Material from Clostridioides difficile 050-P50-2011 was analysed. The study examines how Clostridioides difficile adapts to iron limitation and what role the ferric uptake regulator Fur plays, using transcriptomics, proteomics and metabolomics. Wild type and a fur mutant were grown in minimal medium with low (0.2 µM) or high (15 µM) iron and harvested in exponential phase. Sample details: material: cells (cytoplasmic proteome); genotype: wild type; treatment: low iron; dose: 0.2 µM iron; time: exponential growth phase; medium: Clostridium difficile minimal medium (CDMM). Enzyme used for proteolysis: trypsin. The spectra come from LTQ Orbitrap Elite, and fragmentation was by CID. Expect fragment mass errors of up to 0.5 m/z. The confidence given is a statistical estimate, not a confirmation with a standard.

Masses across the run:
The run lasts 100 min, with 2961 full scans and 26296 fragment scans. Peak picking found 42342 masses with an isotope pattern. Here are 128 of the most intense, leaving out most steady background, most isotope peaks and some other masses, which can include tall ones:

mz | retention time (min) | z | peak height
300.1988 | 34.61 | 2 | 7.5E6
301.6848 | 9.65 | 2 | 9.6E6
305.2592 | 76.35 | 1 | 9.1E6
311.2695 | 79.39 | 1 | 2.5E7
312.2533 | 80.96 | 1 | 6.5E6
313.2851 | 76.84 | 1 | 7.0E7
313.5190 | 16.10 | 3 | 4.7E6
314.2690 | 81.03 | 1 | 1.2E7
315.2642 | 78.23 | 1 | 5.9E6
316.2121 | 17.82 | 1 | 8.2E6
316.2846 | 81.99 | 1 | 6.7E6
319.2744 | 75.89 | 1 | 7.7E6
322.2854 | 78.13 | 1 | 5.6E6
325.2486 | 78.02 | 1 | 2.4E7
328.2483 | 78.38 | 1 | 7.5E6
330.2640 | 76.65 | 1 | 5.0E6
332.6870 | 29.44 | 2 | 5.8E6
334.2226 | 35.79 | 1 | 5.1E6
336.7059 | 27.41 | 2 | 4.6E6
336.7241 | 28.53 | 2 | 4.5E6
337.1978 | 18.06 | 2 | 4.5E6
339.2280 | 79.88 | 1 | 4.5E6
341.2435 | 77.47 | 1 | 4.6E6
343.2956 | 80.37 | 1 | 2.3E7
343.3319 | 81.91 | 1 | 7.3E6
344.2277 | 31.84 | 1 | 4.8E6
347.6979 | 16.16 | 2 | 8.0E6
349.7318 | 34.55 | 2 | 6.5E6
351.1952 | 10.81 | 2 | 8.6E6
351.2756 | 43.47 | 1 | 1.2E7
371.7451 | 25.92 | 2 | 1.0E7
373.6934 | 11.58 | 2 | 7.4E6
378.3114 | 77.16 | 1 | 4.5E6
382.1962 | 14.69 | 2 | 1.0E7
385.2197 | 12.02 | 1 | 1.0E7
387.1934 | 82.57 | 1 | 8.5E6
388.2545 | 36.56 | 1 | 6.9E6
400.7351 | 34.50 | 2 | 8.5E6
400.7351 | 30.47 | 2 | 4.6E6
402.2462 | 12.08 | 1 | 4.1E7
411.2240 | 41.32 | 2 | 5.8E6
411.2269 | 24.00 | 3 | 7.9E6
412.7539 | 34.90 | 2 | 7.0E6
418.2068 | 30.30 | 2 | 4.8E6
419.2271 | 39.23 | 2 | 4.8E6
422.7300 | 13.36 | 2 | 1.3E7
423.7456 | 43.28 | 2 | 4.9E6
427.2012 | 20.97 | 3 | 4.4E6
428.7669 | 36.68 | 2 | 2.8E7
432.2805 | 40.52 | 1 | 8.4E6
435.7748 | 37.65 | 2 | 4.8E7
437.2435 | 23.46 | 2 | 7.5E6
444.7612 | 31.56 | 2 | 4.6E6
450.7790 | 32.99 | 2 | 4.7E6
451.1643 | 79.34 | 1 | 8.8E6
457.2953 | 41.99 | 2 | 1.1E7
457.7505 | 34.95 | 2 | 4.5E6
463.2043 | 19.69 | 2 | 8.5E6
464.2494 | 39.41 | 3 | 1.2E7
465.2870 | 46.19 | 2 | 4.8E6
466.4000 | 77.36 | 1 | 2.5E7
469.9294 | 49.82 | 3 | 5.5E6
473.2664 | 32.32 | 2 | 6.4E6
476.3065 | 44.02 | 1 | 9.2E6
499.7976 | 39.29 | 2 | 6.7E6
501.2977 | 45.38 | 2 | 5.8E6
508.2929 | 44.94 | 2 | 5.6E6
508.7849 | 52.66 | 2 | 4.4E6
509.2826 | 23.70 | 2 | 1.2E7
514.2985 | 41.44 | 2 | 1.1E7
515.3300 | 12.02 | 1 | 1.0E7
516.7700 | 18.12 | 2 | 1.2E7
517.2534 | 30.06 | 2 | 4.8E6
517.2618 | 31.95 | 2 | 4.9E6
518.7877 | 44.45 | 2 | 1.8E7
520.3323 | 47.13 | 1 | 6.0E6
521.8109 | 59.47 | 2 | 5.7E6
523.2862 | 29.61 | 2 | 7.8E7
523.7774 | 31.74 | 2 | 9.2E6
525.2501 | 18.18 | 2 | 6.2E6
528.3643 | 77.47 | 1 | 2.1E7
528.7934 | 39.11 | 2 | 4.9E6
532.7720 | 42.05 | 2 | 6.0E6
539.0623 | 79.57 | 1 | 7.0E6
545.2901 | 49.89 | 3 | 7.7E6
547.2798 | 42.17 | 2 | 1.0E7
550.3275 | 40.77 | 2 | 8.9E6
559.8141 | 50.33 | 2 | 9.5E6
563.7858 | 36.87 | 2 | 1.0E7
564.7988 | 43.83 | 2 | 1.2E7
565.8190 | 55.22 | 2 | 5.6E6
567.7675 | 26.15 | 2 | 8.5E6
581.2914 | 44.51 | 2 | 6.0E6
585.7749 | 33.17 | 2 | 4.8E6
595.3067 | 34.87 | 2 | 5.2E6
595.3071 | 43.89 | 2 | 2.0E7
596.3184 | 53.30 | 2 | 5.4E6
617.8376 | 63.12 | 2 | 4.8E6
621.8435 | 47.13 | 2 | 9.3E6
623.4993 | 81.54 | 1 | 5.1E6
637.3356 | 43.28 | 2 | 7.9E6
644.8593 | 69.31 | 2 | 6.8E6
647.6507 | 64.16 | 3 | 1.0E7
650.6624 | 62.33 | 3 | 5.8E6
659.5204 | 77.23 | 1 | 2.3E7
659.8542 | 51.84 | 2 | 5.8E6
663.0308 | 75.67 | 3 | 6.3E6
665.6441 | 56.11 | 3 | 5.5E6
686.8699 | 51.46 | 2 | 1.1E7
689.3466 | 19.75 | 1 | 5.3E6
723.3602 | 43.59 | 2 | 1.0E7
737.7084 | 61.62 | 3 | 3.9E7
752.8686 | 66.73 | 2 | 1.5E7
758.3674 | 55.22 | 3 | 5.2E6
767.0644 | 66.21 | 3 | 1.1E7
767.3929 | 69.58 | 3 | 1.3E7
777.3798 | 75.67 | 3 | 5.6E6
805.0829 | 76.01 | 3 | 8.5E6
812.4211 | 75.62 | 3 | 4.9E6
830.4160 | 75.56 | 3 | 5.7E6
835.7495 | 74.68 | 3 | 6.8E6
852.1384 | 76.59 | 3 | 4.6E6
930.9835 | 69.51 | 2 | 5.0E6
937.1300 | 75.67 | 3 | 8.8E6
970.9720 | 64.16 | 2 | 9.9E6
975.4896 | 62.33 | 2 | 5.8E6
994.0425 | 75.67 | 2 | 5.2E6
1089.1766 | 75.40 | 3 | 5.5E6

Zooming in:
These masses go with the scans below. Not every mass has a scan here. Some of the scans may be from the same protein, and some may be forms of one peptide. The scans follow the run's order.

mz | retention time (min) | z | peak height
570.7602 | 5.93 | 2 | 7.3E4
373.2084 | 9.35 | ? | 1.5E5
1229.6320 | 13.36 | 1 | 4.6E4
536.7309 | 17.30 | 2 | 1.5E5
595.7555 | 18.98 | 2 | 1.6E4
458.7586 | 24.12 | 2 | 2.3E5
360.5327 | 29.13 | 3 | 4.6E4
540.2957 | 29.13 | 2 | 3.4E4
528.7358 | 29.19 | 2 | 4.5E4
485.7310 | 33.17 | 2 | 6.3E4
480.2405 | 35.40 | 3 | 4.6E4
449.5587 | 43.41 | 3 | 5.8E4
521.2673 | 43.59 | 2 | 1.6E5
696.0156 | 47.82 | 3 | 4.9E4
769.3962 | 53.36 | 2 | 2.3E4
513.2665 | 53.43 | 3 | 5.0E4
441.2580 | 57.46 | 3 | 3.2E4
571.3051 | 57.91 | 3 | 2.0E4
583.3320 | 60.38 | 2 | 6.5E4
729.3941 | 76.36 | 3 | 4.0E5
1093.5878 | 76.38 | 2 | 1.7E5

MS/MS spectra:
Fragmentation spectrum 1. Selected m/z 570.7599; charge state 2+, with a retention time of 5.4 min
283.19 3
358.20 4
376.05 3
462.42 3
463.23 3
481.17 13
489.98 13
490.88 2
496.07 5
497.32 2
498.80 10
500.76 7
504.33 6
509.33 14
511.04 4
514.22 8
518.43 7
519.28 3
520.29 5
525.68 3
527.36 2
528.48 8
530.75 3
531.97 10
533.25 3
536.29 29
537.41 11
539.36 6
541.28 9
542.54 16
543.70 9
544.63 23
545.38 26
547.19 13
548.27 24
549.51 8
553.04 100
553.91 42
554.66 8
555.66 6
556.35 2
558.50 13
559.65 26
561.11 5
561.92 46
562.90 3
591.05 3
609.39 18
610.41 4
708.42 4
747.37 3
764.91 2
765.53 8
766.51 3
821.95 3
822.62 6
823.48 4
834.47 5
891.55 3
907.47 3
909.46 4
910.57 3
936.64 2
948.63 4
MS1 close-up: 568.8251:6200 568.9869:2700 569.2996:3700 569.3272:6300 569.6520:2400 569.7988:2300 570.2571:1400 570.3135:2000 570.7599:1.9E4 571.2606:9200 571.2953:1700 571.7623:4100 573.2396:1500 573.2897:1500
Peptide matches:
  GSSSGGVKSSGGSS - very high
From: Keratin, type II cytoskeletal 1 (KRT1, P04264, Homo sapiens) (or a close relative), a common contaminant
Peak identities: 481.17: y6; 609.39: y7; 708.42: y8; 765.53: y9; 909.46: y11; 498.80: y12^2; 542.54: y13^2; 834.47: b10; 948.63: b12; 463.23: y6-18; 489.98: y12-18^2; 358.20: b5-18; 514.22: b7-18; 561.92: p-18^2; 610.41: y7 iso1; 766.51: y9 iso1; 910.57: y11 iso1

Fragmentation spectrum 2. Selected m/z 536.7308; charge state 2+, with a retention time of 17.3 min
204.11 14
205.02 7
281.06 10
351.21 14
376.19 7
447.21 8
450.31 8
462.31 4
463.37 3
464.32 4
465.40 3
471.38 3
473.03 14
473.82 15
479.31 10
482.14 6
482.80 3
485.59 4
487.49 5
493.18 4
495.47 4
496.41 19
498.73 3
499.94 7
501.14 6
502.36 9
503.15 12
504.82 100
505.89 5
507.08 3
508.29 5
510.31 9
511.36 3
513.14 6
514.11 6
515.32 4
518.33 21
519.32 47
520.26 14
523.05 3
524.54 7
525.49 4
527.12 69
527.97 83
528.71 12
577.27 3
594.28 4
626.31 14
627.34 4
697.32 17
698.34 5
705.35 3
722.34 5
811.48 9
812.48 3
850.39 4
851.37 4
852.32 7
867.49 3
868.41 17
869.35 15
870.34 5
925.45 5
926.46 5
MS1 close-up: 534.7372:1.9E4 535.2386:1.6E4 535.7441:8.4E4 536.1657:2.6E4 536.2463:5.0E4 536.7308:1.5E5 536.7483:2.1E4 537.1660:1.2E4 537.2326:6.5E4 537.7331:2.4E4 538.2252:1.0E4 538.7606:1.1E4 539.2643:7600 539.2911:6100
Peptide matches:
  M[Oxidation]GGNAM[Oxidation]QFGK - very high
From: ATP-dependent zinc metalloprotease FtsH (ftsH1, A0AAX3GV60)
Peak identities: 204.11: y2; 351.21: y3; 479.31: y4; 626.31: y5; 697.32: y6; 811.48: y7; 868.41: y8; 925.45: y9; 376.19: b4; 447.21: b5; 594.28: b6; 722.34: b7; 869.35: b8; 462.31: y4-17; 850.39: y8-18; 577.27: b6-17; 852.32: b8-17; 527.97: p-18^2; 528.71: p-17^2; 627.34: y5 iso1; 698.34: y6 iso1; 812.48: y7 iso1; 870.34: b8 iso1

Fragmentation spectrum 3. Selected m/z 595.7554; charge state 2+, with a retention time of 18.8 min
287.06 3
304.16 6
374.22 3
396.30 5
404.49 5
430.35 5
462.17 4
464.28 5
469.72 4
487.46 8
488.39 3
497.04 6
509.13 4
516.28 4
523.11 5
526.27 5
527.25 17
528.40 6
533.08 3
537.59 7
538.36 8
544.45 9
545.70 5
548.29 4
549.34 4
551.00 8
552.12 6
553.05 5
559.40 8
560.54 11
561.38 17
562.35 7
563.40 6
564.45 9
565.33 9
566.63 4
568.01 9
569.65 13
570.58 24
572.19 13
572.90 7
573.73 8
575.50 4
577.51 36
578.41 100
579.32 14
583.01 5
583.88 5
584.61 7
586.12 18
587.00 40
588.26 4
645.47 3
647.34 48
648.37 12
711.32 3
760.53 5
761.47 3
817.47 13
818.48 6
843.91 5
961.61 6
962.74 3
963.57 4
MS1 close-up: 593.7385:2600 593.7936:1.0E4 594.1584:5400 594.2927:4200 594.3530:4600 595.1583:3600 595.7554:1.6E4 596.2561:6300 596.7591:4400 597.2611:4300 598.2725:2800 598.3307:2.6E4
Peptide matches:
  DNGSGLGGNDER - very high
From: ATP-dependent zinc metalloprotease FtsH (ftsH1, A0AAX3GV60)
Peak identities: 304.16: y2; 647.34: y6; 760.53: y7; 817.47: y8; 961.61: y10; 374.22: b4; 544.45: b6; 572.19: y5-18; 526.27: b6-18; 527.25: b6-17; 587.00: p-18^2; 528.40: b6-17 iso1; 648.37: y6 iso1; 818.48: y8 iso1; 962.74: y10 iso1

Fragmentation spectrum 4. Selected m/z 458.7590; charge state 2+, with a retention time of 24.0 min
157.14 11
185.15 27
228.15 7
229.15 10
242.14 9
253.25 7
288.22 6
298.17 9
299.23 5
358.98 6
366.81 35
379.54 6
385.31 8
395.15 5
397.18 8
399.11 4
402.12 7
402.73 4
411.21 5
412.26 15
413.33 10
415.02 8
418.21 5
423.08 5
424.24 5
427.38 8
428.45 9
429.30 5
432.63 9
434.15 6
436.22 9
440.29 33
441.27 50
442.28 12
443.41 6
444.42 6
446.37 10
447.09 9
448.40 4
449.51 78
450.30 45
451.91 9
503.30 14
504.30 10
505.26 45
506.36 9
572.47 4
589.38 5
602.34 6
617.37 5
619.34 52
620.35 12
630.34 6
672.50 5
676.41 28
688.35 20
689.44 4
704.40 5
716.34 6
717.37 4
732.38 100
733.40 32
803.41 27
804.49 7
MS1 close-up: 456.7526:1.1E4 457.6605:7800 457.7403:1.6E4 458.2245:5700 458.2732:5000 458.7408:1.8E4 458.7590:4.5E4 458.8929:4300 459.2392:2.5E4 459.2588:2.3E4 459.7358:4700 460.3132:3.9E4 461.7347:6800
Peptide matches:
  IAINPSSSK - high
From: ATP-dependent zinc metalloprotease FtsH (ftsH1, A0AAX3GV60)
Peak identities: 505.26: y5; 253.25: y5^2; 619.34: y6; 732.38: y7; 366.81: y7^2; 803.41: y8; 185.15: b2; 298.17: b3; 412.26: b4; 602.34: y6-17; 395.15: b4-17; 157.14: a2; 449.51: p-18^2; 506.36: y5 iso1; 620.35: y6 iso1; 733.40: y7 iso1; 804.49: y8 iso1

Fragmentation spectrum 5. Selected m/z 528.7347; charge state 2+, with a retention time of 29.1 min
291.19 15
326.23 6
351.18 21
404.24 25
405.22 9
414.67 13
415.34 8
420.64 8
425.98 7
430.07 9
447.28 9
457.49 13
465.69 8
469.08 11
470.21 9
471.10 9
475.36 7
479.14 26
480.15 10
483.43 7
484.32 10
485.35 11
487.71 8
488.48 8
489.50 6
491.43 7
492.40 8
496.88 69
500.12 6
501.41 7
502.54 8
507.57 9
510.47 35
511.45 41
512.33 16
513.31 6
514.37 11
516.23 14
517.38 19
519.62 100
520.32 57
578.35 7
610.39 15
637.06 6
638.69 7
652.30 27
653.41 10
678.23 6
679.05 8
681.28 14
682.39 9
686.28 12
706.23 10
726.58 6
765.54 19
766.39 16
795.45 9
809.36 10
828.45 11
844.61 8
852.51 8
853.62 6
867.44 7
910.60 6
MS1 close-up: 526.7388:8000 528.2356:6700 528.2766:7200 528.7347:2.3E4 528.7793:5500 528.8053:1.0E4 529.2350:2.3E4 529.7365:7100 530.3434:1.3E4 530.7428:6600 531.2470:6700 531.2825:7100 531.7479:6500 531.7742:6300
Against scan 2, the neutral mass is about 15.99 Da lighter. The peaks in common include that scan's b5, y3 and y4. Moved by the same mass: that scan's b7 to 706.23, y5 to 610.39, y6 to 681.28, y7 to 795.45, y8 to 852.51.
Peptide matches:
  M[Oxidation]GGNAMQFGK - very high
From: ATP-dependent zinc metalloprotease FtsH (ftsH1, A0AAX3GV60)
Peak identities: 351.18: y3; 479.14: y4; 610.39: y5; 681.28: y6; 795.45: y7; 852.51: y8; 447.28: b5; 706.23: b7; 430.07: b5-17; 678.23: a7; 519.62: p-18^2; 480.15: y4 iso1

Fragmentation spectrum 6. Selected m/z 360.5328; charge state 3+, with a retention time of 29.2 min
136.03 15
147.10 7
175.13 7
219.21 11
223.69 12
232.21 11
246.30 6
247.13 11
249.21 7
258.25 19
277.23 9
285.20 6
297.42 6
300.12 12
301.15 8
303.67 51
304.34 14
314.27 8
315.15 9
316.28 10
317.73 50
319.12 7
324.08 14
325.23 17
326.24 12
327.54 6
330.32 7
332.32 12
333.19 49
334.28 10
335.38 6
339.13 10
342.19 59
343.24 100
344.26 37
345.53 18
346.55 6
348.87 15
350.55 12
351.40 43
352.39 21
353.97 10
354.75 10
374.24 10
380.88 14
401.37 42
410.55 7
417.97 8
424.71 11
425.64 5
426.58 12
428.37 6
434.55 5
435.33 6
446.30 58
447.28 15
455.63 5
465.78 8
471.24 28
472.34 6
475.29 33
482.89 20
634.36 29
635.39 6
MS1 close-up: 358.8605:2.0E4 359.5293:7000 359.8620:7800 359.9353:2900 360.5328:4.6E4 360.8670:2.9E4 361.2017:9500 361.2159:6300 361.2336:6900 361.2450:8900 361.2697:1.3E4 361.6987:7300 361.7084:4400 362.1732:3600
Peptide matches:
  DKNIYITGR - very high
From: ATP-dependent zinc metalloprotease FtsH (ftsH1, A0AAX3GV60)
Peak identities: 175.13: y1; 232.21: y2; 333.19: y3; 446.30: y4; 223.69: y4^2; 482.89: y8^2; 471.24: b4; 634.36: b5; 317.73: b5^2; 374.24: b6^2; 424.71: b7^2; 315.15: y3-18; 330.32: a3; 136.03: Imm-Y; 447.28: y4 iso1; 472.34: b4 iso1; 635.39: b5 iso1

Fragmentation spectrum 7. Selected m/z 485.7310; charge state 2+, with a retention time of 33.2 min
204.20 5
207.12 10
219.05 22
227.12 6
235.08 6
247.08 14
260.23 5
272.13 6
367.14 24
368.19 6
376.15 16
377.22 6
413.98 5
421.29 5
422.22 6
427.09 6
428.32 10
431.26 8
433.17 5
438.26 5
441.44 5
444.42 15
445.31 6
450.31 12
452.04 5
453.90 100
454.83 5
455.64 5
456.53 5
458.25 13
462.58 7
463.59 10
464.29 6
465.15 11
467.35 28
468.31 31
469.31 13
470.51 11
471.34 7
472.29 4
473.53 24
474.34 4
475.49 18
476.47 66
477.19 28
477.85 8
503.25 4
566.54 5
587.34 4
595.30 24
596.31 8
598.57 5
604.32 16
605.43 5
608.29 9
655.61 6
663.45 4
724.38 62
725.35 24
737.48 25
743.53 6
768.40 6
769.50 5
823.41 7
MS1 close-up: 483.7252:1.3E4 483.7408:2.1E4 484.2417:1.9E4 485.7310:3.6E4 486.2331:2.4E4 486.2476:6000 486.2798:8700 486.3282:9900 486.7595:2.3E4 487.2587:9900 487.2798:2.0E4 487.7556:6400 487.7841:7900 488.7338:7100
Peptide matches:
  M[Oxidation]VEIDYGK - very high
From: ATP-dependent zinc metalloprotease FtsH (ftsH1, A0AAX3GV60)
Peak identities: 204.20: y2; 367.14: y3; 595.30: y5; 724.38: y6; 823.41: y7; 247.08: b2; 376.15: b3; 604.32: b5; 464.29: y4-18; 465.15: y4-17; 219.05: a2; 476.47: p-18^2; 368.19: y3 iso1; 377.22: b3 iso1; 596.31: y5 iso1; 605.43: b5 iso1; 725.35: y6 iso1

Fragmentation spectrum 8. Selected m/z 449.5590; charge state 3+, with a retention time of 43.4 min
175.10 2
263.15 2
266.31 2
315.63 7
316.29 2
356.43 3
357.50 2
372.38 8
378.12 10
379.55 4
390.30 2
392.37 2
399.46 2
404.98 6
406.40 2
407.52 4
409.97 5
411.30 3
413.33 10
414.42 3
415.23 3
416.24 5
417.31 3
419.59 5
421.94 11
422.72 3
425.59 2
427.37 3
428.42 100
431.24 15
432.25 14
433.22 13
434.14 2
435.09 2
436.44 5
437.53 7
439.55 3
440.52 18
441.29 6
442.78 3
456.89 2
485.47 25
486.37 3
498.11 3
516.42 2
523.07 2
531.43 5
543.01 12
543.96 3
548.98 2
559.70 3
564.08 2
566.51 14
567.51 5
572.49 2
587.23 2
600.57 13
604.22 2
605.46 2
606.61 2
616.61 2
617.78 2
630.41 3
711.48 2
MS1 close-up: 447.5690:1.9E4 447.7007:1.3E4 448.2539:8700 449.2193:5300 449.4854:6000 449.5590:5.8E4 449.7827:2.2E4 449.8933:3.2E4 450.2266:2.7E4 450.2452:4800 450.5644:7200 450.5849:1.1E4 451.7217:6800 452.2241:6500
Peptide matches:
  M[Oxidation]DDPELVDRLK - very high
From: ATP-dependent zinc metalloprotease FtsH (ftsH1, A0AAX3GV60)
Peak identities: 416.24: y3; 531.43: y4; 630.41: y5; 485.47: y8^2; 543.01: y9^2; 600.57: y10^2; 378.12: b3; 604.22: b5

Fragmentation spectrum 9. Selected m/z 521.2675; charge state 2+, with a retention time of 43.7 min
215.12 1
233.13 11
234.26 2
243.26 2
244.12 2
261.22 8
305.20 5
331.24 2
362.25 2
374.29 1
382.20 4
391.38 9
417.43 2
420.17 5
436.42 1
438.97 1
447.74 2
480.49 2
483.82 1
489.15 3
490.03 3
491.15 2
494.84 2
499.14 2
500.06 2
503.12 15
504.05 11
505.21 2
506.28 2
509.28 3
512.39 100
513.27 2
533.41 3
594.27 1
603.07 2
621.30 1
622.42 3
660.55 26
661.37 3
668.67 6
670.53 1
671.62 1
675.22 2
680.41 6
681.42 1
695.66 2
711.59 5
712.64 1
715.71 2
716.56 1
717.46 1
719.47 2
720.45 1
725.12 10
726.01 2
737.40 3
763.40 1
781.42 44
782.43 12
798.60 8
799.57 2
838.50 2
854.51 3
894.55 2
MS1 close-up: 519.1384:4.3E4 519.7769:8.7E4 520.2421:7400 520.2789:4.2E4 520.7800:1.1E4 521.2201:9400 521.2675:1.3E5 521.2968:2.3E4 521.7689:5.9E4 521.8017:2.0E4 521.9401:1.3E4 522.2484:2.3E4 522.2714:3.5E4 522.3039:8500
Peptide matches:
  FLTM[Oxidation]LDTGK - very high
From: ATP-dependent zinc metalloprotease FtsH (ftsH1, A0AAX3GV60)
Peak identities: 305.20: y3; 420.17: y4; 533.41: y5; 680.41: y6; 781.42: y7; 391.38: y7^2; 447.74: y8^2; 261.22: b2; 509.28: b4; 622.42: b5; 737.40: b6; 838.50: b7; 233.13: a2; 512.39: p-18^2; 681.42: y6 iso1; 782.43: y7 iso1

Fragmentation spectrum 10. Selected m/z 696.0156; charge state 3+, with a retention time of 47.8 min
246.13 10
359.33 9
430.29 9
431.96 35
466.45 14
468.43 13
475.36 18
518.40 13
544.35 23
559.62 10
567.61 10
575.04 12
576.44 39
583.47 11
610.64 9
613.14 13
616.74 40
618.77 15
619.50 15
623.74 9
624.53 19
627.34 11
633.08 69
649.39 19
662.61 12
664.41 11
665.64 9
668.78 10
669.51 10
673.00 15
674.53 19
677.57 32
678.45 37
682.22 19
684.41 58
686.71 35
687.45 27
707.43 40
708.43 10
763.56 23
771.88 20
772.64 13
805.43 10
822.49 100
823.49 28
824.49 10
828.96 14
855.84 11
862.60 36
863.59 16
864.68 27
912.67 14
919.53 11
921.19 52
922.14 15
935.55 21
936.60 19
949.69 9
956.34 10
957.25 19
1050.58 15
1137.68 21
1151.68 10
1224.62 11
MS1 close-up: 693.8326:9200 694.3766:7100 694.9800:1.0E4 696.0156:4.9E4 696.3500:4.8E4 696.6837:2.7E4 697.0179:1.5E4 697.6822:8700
Peptide matches:
  VHAQNVNVSSDIDYNAIAR - very high
From: ATP-dependent zinc metalloprotease FtsH (ftsH1, A0AAX3GV60)
Peak identities: 246.13: y2; 359.33: y3; 430.29: y4; 544.35: y5; 707.43: y6; 822.49: y7; 935.55: y8; 468.43: y8^2; 1050.58: y9; 1137.68: y10; 1224.62: y11; 613.14: y11^2; 662.61: y12^2; 649.39: b6; 862.60: b8; 431.96: b8^2; 949.69: b9; 475.36: b9^2; 1151.68: b11; 576.44: b11^2; 633.08: b12^2; 771.88: b14^2; 828.96: b15^2; 864.68: b16^2; 921.19: b17^2; 805.43: y7-17; 466.45: b9-18^2; 708.43: y6 iso1; 823.49: y7 iso1; 863.59: b8 iso1

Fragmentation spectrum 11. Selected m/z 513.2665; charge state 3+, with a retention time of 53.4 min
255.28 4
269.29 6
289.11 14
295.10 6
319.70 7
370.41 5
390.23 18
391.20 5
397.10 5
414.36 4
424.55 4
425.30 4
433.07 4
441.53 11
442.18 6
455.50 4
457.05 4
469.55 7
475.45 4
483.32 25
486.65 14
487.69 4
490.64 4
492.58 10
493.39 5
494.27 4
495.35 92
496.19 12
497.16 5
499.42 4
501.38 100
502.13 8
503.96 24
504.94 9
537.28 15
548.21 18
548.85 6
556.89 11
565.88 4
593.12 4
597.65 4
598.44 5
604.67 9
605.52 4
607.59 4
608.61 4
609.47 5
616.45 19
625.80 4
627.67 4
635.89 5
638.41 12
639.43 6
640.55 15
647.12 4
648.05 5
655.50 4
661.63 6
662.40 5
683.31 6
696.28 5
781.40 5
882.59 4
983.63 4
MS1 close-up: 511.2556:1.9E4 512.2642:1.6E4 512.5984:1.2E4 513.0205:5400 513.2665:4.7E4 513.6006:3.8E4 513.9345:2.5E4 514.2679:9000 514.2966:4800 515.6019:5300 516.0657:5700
Peptide matches:
  EEAIDKITTFTGGR - very high
From: ATP-dependent zinc metalloprotease FtsH (ftsH1, A0AAX3GV60)
Peak identities: 289.11: y3; 390.23: y4; 537.28: y5; 638.41: y6; 370.41: y7^2; 548.21: y10^2; 604.67: y11^2; 640.55: y12^2; 501.38: b9^2; 616.45: b11-18^2; 391.20: y4 iso1; 639.43: y6 iso1

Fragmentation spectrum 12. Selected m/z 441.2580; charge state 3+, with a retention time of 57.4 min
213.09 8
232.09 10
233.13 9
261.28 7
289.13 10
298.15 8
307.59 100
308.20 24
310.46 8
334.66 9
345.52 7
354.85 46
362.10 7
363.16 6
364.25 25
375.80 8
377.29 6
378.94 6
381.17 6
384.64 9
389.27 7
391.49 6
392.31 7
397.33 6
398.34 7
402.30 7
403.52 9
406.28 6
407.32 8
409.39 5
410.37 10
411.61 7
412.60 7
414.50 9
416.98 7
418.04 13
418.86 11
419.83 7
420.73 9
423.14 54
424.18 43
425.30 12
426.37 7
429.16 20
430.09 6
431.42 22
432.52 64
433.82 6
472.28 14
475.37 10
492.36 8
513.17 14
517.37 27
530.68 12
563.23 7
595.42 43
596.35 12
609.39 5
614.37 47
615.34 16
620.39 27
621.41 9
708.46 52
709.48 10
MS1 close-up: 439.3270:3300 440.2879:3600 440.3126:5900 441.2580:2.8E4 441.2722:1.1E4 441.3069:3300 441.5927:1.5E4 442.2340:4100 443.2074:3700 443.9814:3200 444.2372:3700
Peptide matches:
  RIPVELPDLGGR - very high
From: ATP-dependent zinc metalloprotease FtsH (ftsH1, A0AAX3GV60)
Peak identities: 232.09: y2; 289.13: y3; 402.30: y4; 614.37: y6; 307.59: y6^2; 364.25: y7^2; 429.16: y8^2; 595.42: b5; 708.46: b6; 354.85: b6^2; 403.52: b7^2; 517.37: y5 or b9^2; 596.35: b5 iso1; 615.34: y6 iso1; 709.48: b6 iso1

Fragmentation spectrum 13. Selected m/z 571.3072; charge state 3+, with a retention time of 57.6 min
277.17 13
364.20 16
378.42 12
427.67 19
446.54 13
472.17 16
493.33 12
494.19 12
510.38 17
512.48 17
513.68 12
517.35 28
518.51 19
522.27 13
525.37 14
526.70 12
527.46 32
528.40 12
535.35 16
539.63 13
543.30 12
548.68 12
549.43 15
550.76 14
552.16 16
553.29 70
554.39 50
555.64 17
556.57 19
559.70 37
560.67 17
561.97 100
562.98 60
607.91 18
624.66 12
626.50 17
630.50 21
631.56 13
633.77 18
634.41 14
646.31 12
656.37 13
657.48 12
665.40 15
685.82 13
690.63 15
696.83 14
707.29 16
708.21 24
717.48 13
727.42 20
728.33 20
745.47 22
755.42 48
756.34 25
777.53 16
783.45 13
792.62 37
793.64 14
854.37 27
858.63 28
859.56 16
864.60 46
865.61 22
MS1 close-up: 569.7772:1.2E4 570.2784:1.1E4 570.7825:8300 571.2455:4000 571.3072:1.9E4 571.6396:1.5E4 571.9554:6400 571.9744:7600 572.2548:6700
Peptide matches:
  KGIFPDSLVEVNEHK - very high
From: Amino acid permease (BN1095_620056, A0A031WAT8)
Peak identities: 527.46: y4; 626.50: y5; 755.42: y6; 854.37: y7; 792.62: y14^2; 543.30: b5; 745.47: b7; 858.63: b8; 525.37: b5-18; 783.45: b14^2 or y14-18^2; 528.40: y4 iso1; 756.34: y6 iso1; 859.56: b8 iso1

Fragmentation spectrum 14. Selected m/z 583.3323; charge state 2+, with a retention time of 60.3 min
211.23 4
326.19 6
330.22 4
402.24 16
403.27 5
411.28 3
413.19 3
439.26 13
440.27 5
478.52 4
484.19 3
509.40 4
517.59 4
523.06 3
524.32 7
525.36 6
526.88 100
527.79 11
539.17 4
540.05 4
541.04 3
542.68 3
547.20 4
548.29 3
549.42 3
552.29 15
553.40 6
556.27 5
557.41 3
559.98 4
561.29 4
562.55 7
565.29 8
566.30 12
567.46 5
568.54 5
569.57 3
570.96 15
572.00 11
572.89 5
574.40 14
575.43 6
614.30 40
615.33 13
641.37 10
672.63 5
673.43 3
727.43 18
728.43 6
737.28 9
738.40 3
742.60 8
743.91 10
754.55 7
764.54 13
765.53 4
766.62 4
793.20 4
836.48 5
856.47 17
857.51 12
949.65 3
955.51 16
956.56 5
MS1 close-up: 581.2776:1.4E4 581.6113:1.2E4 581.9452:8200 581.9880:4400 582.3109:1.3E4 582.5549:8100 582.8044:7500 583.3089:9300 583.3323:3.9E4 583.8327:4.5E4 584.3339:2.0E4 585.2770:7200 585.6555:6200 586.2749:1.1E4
Compared with scan 12, this peptide measures about 156.10 Da lighter. The peaks in common include scan 12's y4 and y6. Shifted by that mass: that scan's b5 to 439.26 (b4 here), b6 to 552.29 (b5 here).
Peptide matches:
  IPVELPDLGGR - very high
From: ATP-dependent zinc metalloprotease FtsH (ftsH1, A0AAX3GV60)
Peak identities: 402.24: y4; 614.30: y6; 727.43: y7; 856.47: y8; 955.51: y9; 526.88: y10^2; 211.23: b2; 439.26: b4; 552.29: b5; 764.54: b7; 411.28: a4; 524.32: a5; 574.40: p-18^2; 403.27: y4 iso1; 440.27: b4 iso1; 553.40: b5 iso1; 615.33: y6 iso1; 728.43: y7 iso1; 765.53: b7 iso1; 857.51: y8 iso1; 956.56: y9 iso1

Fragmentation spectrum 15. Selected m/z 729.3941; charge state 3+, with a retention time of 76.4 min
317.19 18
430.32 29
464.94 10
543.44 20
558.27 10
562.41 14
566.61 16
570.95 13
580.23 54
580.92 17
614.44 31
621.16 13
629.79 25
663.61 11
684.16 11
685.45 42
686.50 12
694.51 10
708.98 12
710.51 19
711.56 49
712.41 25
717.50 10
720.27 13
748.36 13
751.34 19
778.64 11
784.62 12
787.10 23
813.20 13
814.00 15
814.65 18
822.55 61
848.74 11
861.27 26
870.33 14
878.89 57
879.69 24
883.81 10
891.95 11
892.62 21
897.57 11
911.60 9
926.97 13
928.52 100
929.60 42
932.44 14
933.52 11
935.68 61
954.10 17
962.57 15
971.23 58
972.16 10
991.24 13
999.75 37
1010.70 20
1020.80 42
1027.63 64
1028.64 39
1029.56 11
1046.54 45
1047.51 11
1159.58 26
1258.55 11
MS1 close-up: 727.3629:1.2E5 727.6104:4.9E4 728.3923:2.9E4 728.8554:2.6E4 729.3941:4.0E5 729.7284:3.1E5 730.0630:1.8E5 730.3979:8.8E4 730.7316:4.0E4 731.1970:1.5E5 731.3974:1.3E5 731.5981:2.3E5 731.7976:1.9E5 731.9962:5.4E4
Peptide matches:
  STSGASGAELANIVNEAALLAVK - very high
From: ATP-dependent zinc metalloprotease FtsH (ftsH1, A0AAX3GV60)
Peak identities: 317.19: y3; 430.32: y4; 543.44: y5; 614.44: y6; 685.45: y7; 814.65: y8; 928.52: y9; 464.94: y9^2; 1027.63: y10; 570.95: y11^2; 663.61: y13^2; 784.62: y15^2; 848.74: y17^2; 891.95: y18^2; 999.75: y21^2; 748.36: b9; 932.44: b11; 1046.54: b12; 1159.58: b13; 580.23: b13^2; 1258.55: b14; 629.79: b14^2; 751.34: b16^2; 787.10: b17^2; 822.55: b18^2; 878.89: b19^2; 935.68: b20^2; 971.23: b21^2; 1020.80: b22^2; 720.27: y14^2 or a9; 686.50: y7 iso1; 929.60: y9 iso1; 933.52: b11 iso1; 1028.64: y10 iso1; 1047.51: b12 iso1

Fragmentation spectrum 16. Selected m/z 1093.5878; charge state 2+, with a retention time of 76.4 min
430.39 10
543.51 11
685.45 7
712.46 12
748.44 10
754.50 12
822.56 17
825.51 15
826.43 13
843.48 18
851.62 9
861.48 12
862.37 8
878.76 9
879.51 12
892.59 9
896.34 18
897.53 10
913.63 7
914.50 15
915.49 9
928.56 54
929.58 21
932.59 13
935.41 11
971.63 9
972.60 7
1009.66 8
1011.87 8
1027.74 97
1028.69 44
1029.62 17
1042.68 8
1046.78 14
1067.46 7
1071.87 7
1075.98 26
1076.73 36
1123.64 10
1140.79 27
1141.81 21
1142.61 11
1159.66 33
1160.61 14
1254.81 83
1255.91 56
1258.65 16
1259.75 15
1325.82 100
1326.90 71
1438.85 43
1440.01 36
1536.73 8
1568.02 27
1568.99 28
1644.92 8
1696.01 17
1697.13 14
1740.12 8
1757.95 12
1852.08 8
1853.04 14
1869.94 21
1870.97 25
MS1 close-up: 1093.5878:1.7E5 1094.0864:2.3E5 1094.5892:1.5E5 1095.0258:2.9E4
The same neutral mass as scan 15, at another charge and at about the same time. Recurring here: that scan's b11, b13, b14, y4, y5, y7, y9 and y10.
Peptide matches:
  STSGASGAELANIVNEAALLAVK - very high
From: ATP-dependent zinc metalloprotease FtsH (ftsH1, A0AAX3GV60)
Peak identities: 430.39: y4; 543.51: y5; 685.45: y7; 928.56: y9; 1027.74: y10; 1140.79: y11; 1254.81: y12; 1325.82: y13; 1438.85: y14; 1568.02: y15; 1696.01: y17; 748.44: b9; 861.48: b10; 932.59: b11; 1159.66: b13; 1258.65: b14; 1869.94: b20; 1009.66: y10-18; 1123.64: y11-17; 843.48: b10-18; 914.50: b11-18; 1852.08: b20-18; 1853.04: b20-17; 862.37: b10 iso1; 915.49: b11-18 iso1; 929.58: y9 iso1; 1028.69: y10 iso1; 1141.81: y11 iso1; 1160.61: b13 iso1; 1255.91: y12 iso1; 1259.75: b14 iso1; 1326.90: y13 iso1; 1440.01: y14 iso1; 1568.99: y15 iso1; 1697.13: y17 iso1; 1870.97: b20 iso1

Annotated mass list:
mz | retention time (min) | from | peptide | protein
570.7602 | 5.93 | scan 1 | GSSSGGVKSSGGSS | KRT1 of Homo sapiens (or a close relative), a contaminant
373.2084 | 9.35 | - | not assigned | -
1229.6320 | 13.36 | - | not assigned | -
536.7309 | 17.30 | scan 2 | M[Oxidation]GGNAM[Oxidation]QFGK | ftsH1
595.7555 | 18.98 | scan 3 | DNGSGLGGNDER | ftsH1
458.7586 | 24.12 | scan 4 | IAINPSSSK | ftsH1
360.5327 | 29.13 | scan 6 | DKNIYITGR | ftsH1
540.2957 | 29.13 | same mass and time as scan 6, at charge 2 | DKNIYITGR | ftsH1
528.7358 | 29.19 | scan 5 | M[Oxidation]GGNAMQFGK | ftsH1
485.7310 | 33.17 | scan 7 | M[Oxidation]VEIDYGK | ftsH1
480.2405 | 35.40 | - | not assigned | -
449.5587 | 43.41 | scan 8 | M[Oxidation]DDPELVDRLK | ftsH1
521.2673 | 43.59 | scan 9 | FLTM[Oxidation]LDTGK | ftsH1
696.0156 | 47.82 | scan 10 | VHAQNVNVSSDIDYNAIAR | ftsH1
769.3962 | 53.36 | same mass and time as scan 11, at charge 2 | EEAIDKITTFTGGR | ftsH1
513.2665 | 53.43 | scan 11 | EEAIDKITTFTGGR | ftsH1
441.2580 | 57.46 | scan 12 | RIPVELPDLGGR | ftsH1
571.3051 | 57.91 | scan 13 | KGIFPDSLVEVNEHK | Amino acid permease (A0A031WAT8)
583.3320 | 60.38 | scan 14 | IPVELPDLGGR | ftsH1
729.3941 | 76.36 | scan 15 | STSGASGAELANIVNEAALLAVK | ftsH1
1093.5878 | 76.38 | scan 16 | STSGASGAELANIVNEAALLAVK | ftsH1

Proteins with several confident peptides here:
- Scans 2, 3, 4, 5, 6, 7, 8, 9, 10, 11, 12, 14, 15 and 16: 12 peptides of ATP-dependent zinc metalloprotease FtsH (ftsH1, A0AAX3GV60). These scans cover residues 38-54, 65-93, 139-148, 273-284, 329-340, 346-387 and 474-487 of its 605 residues.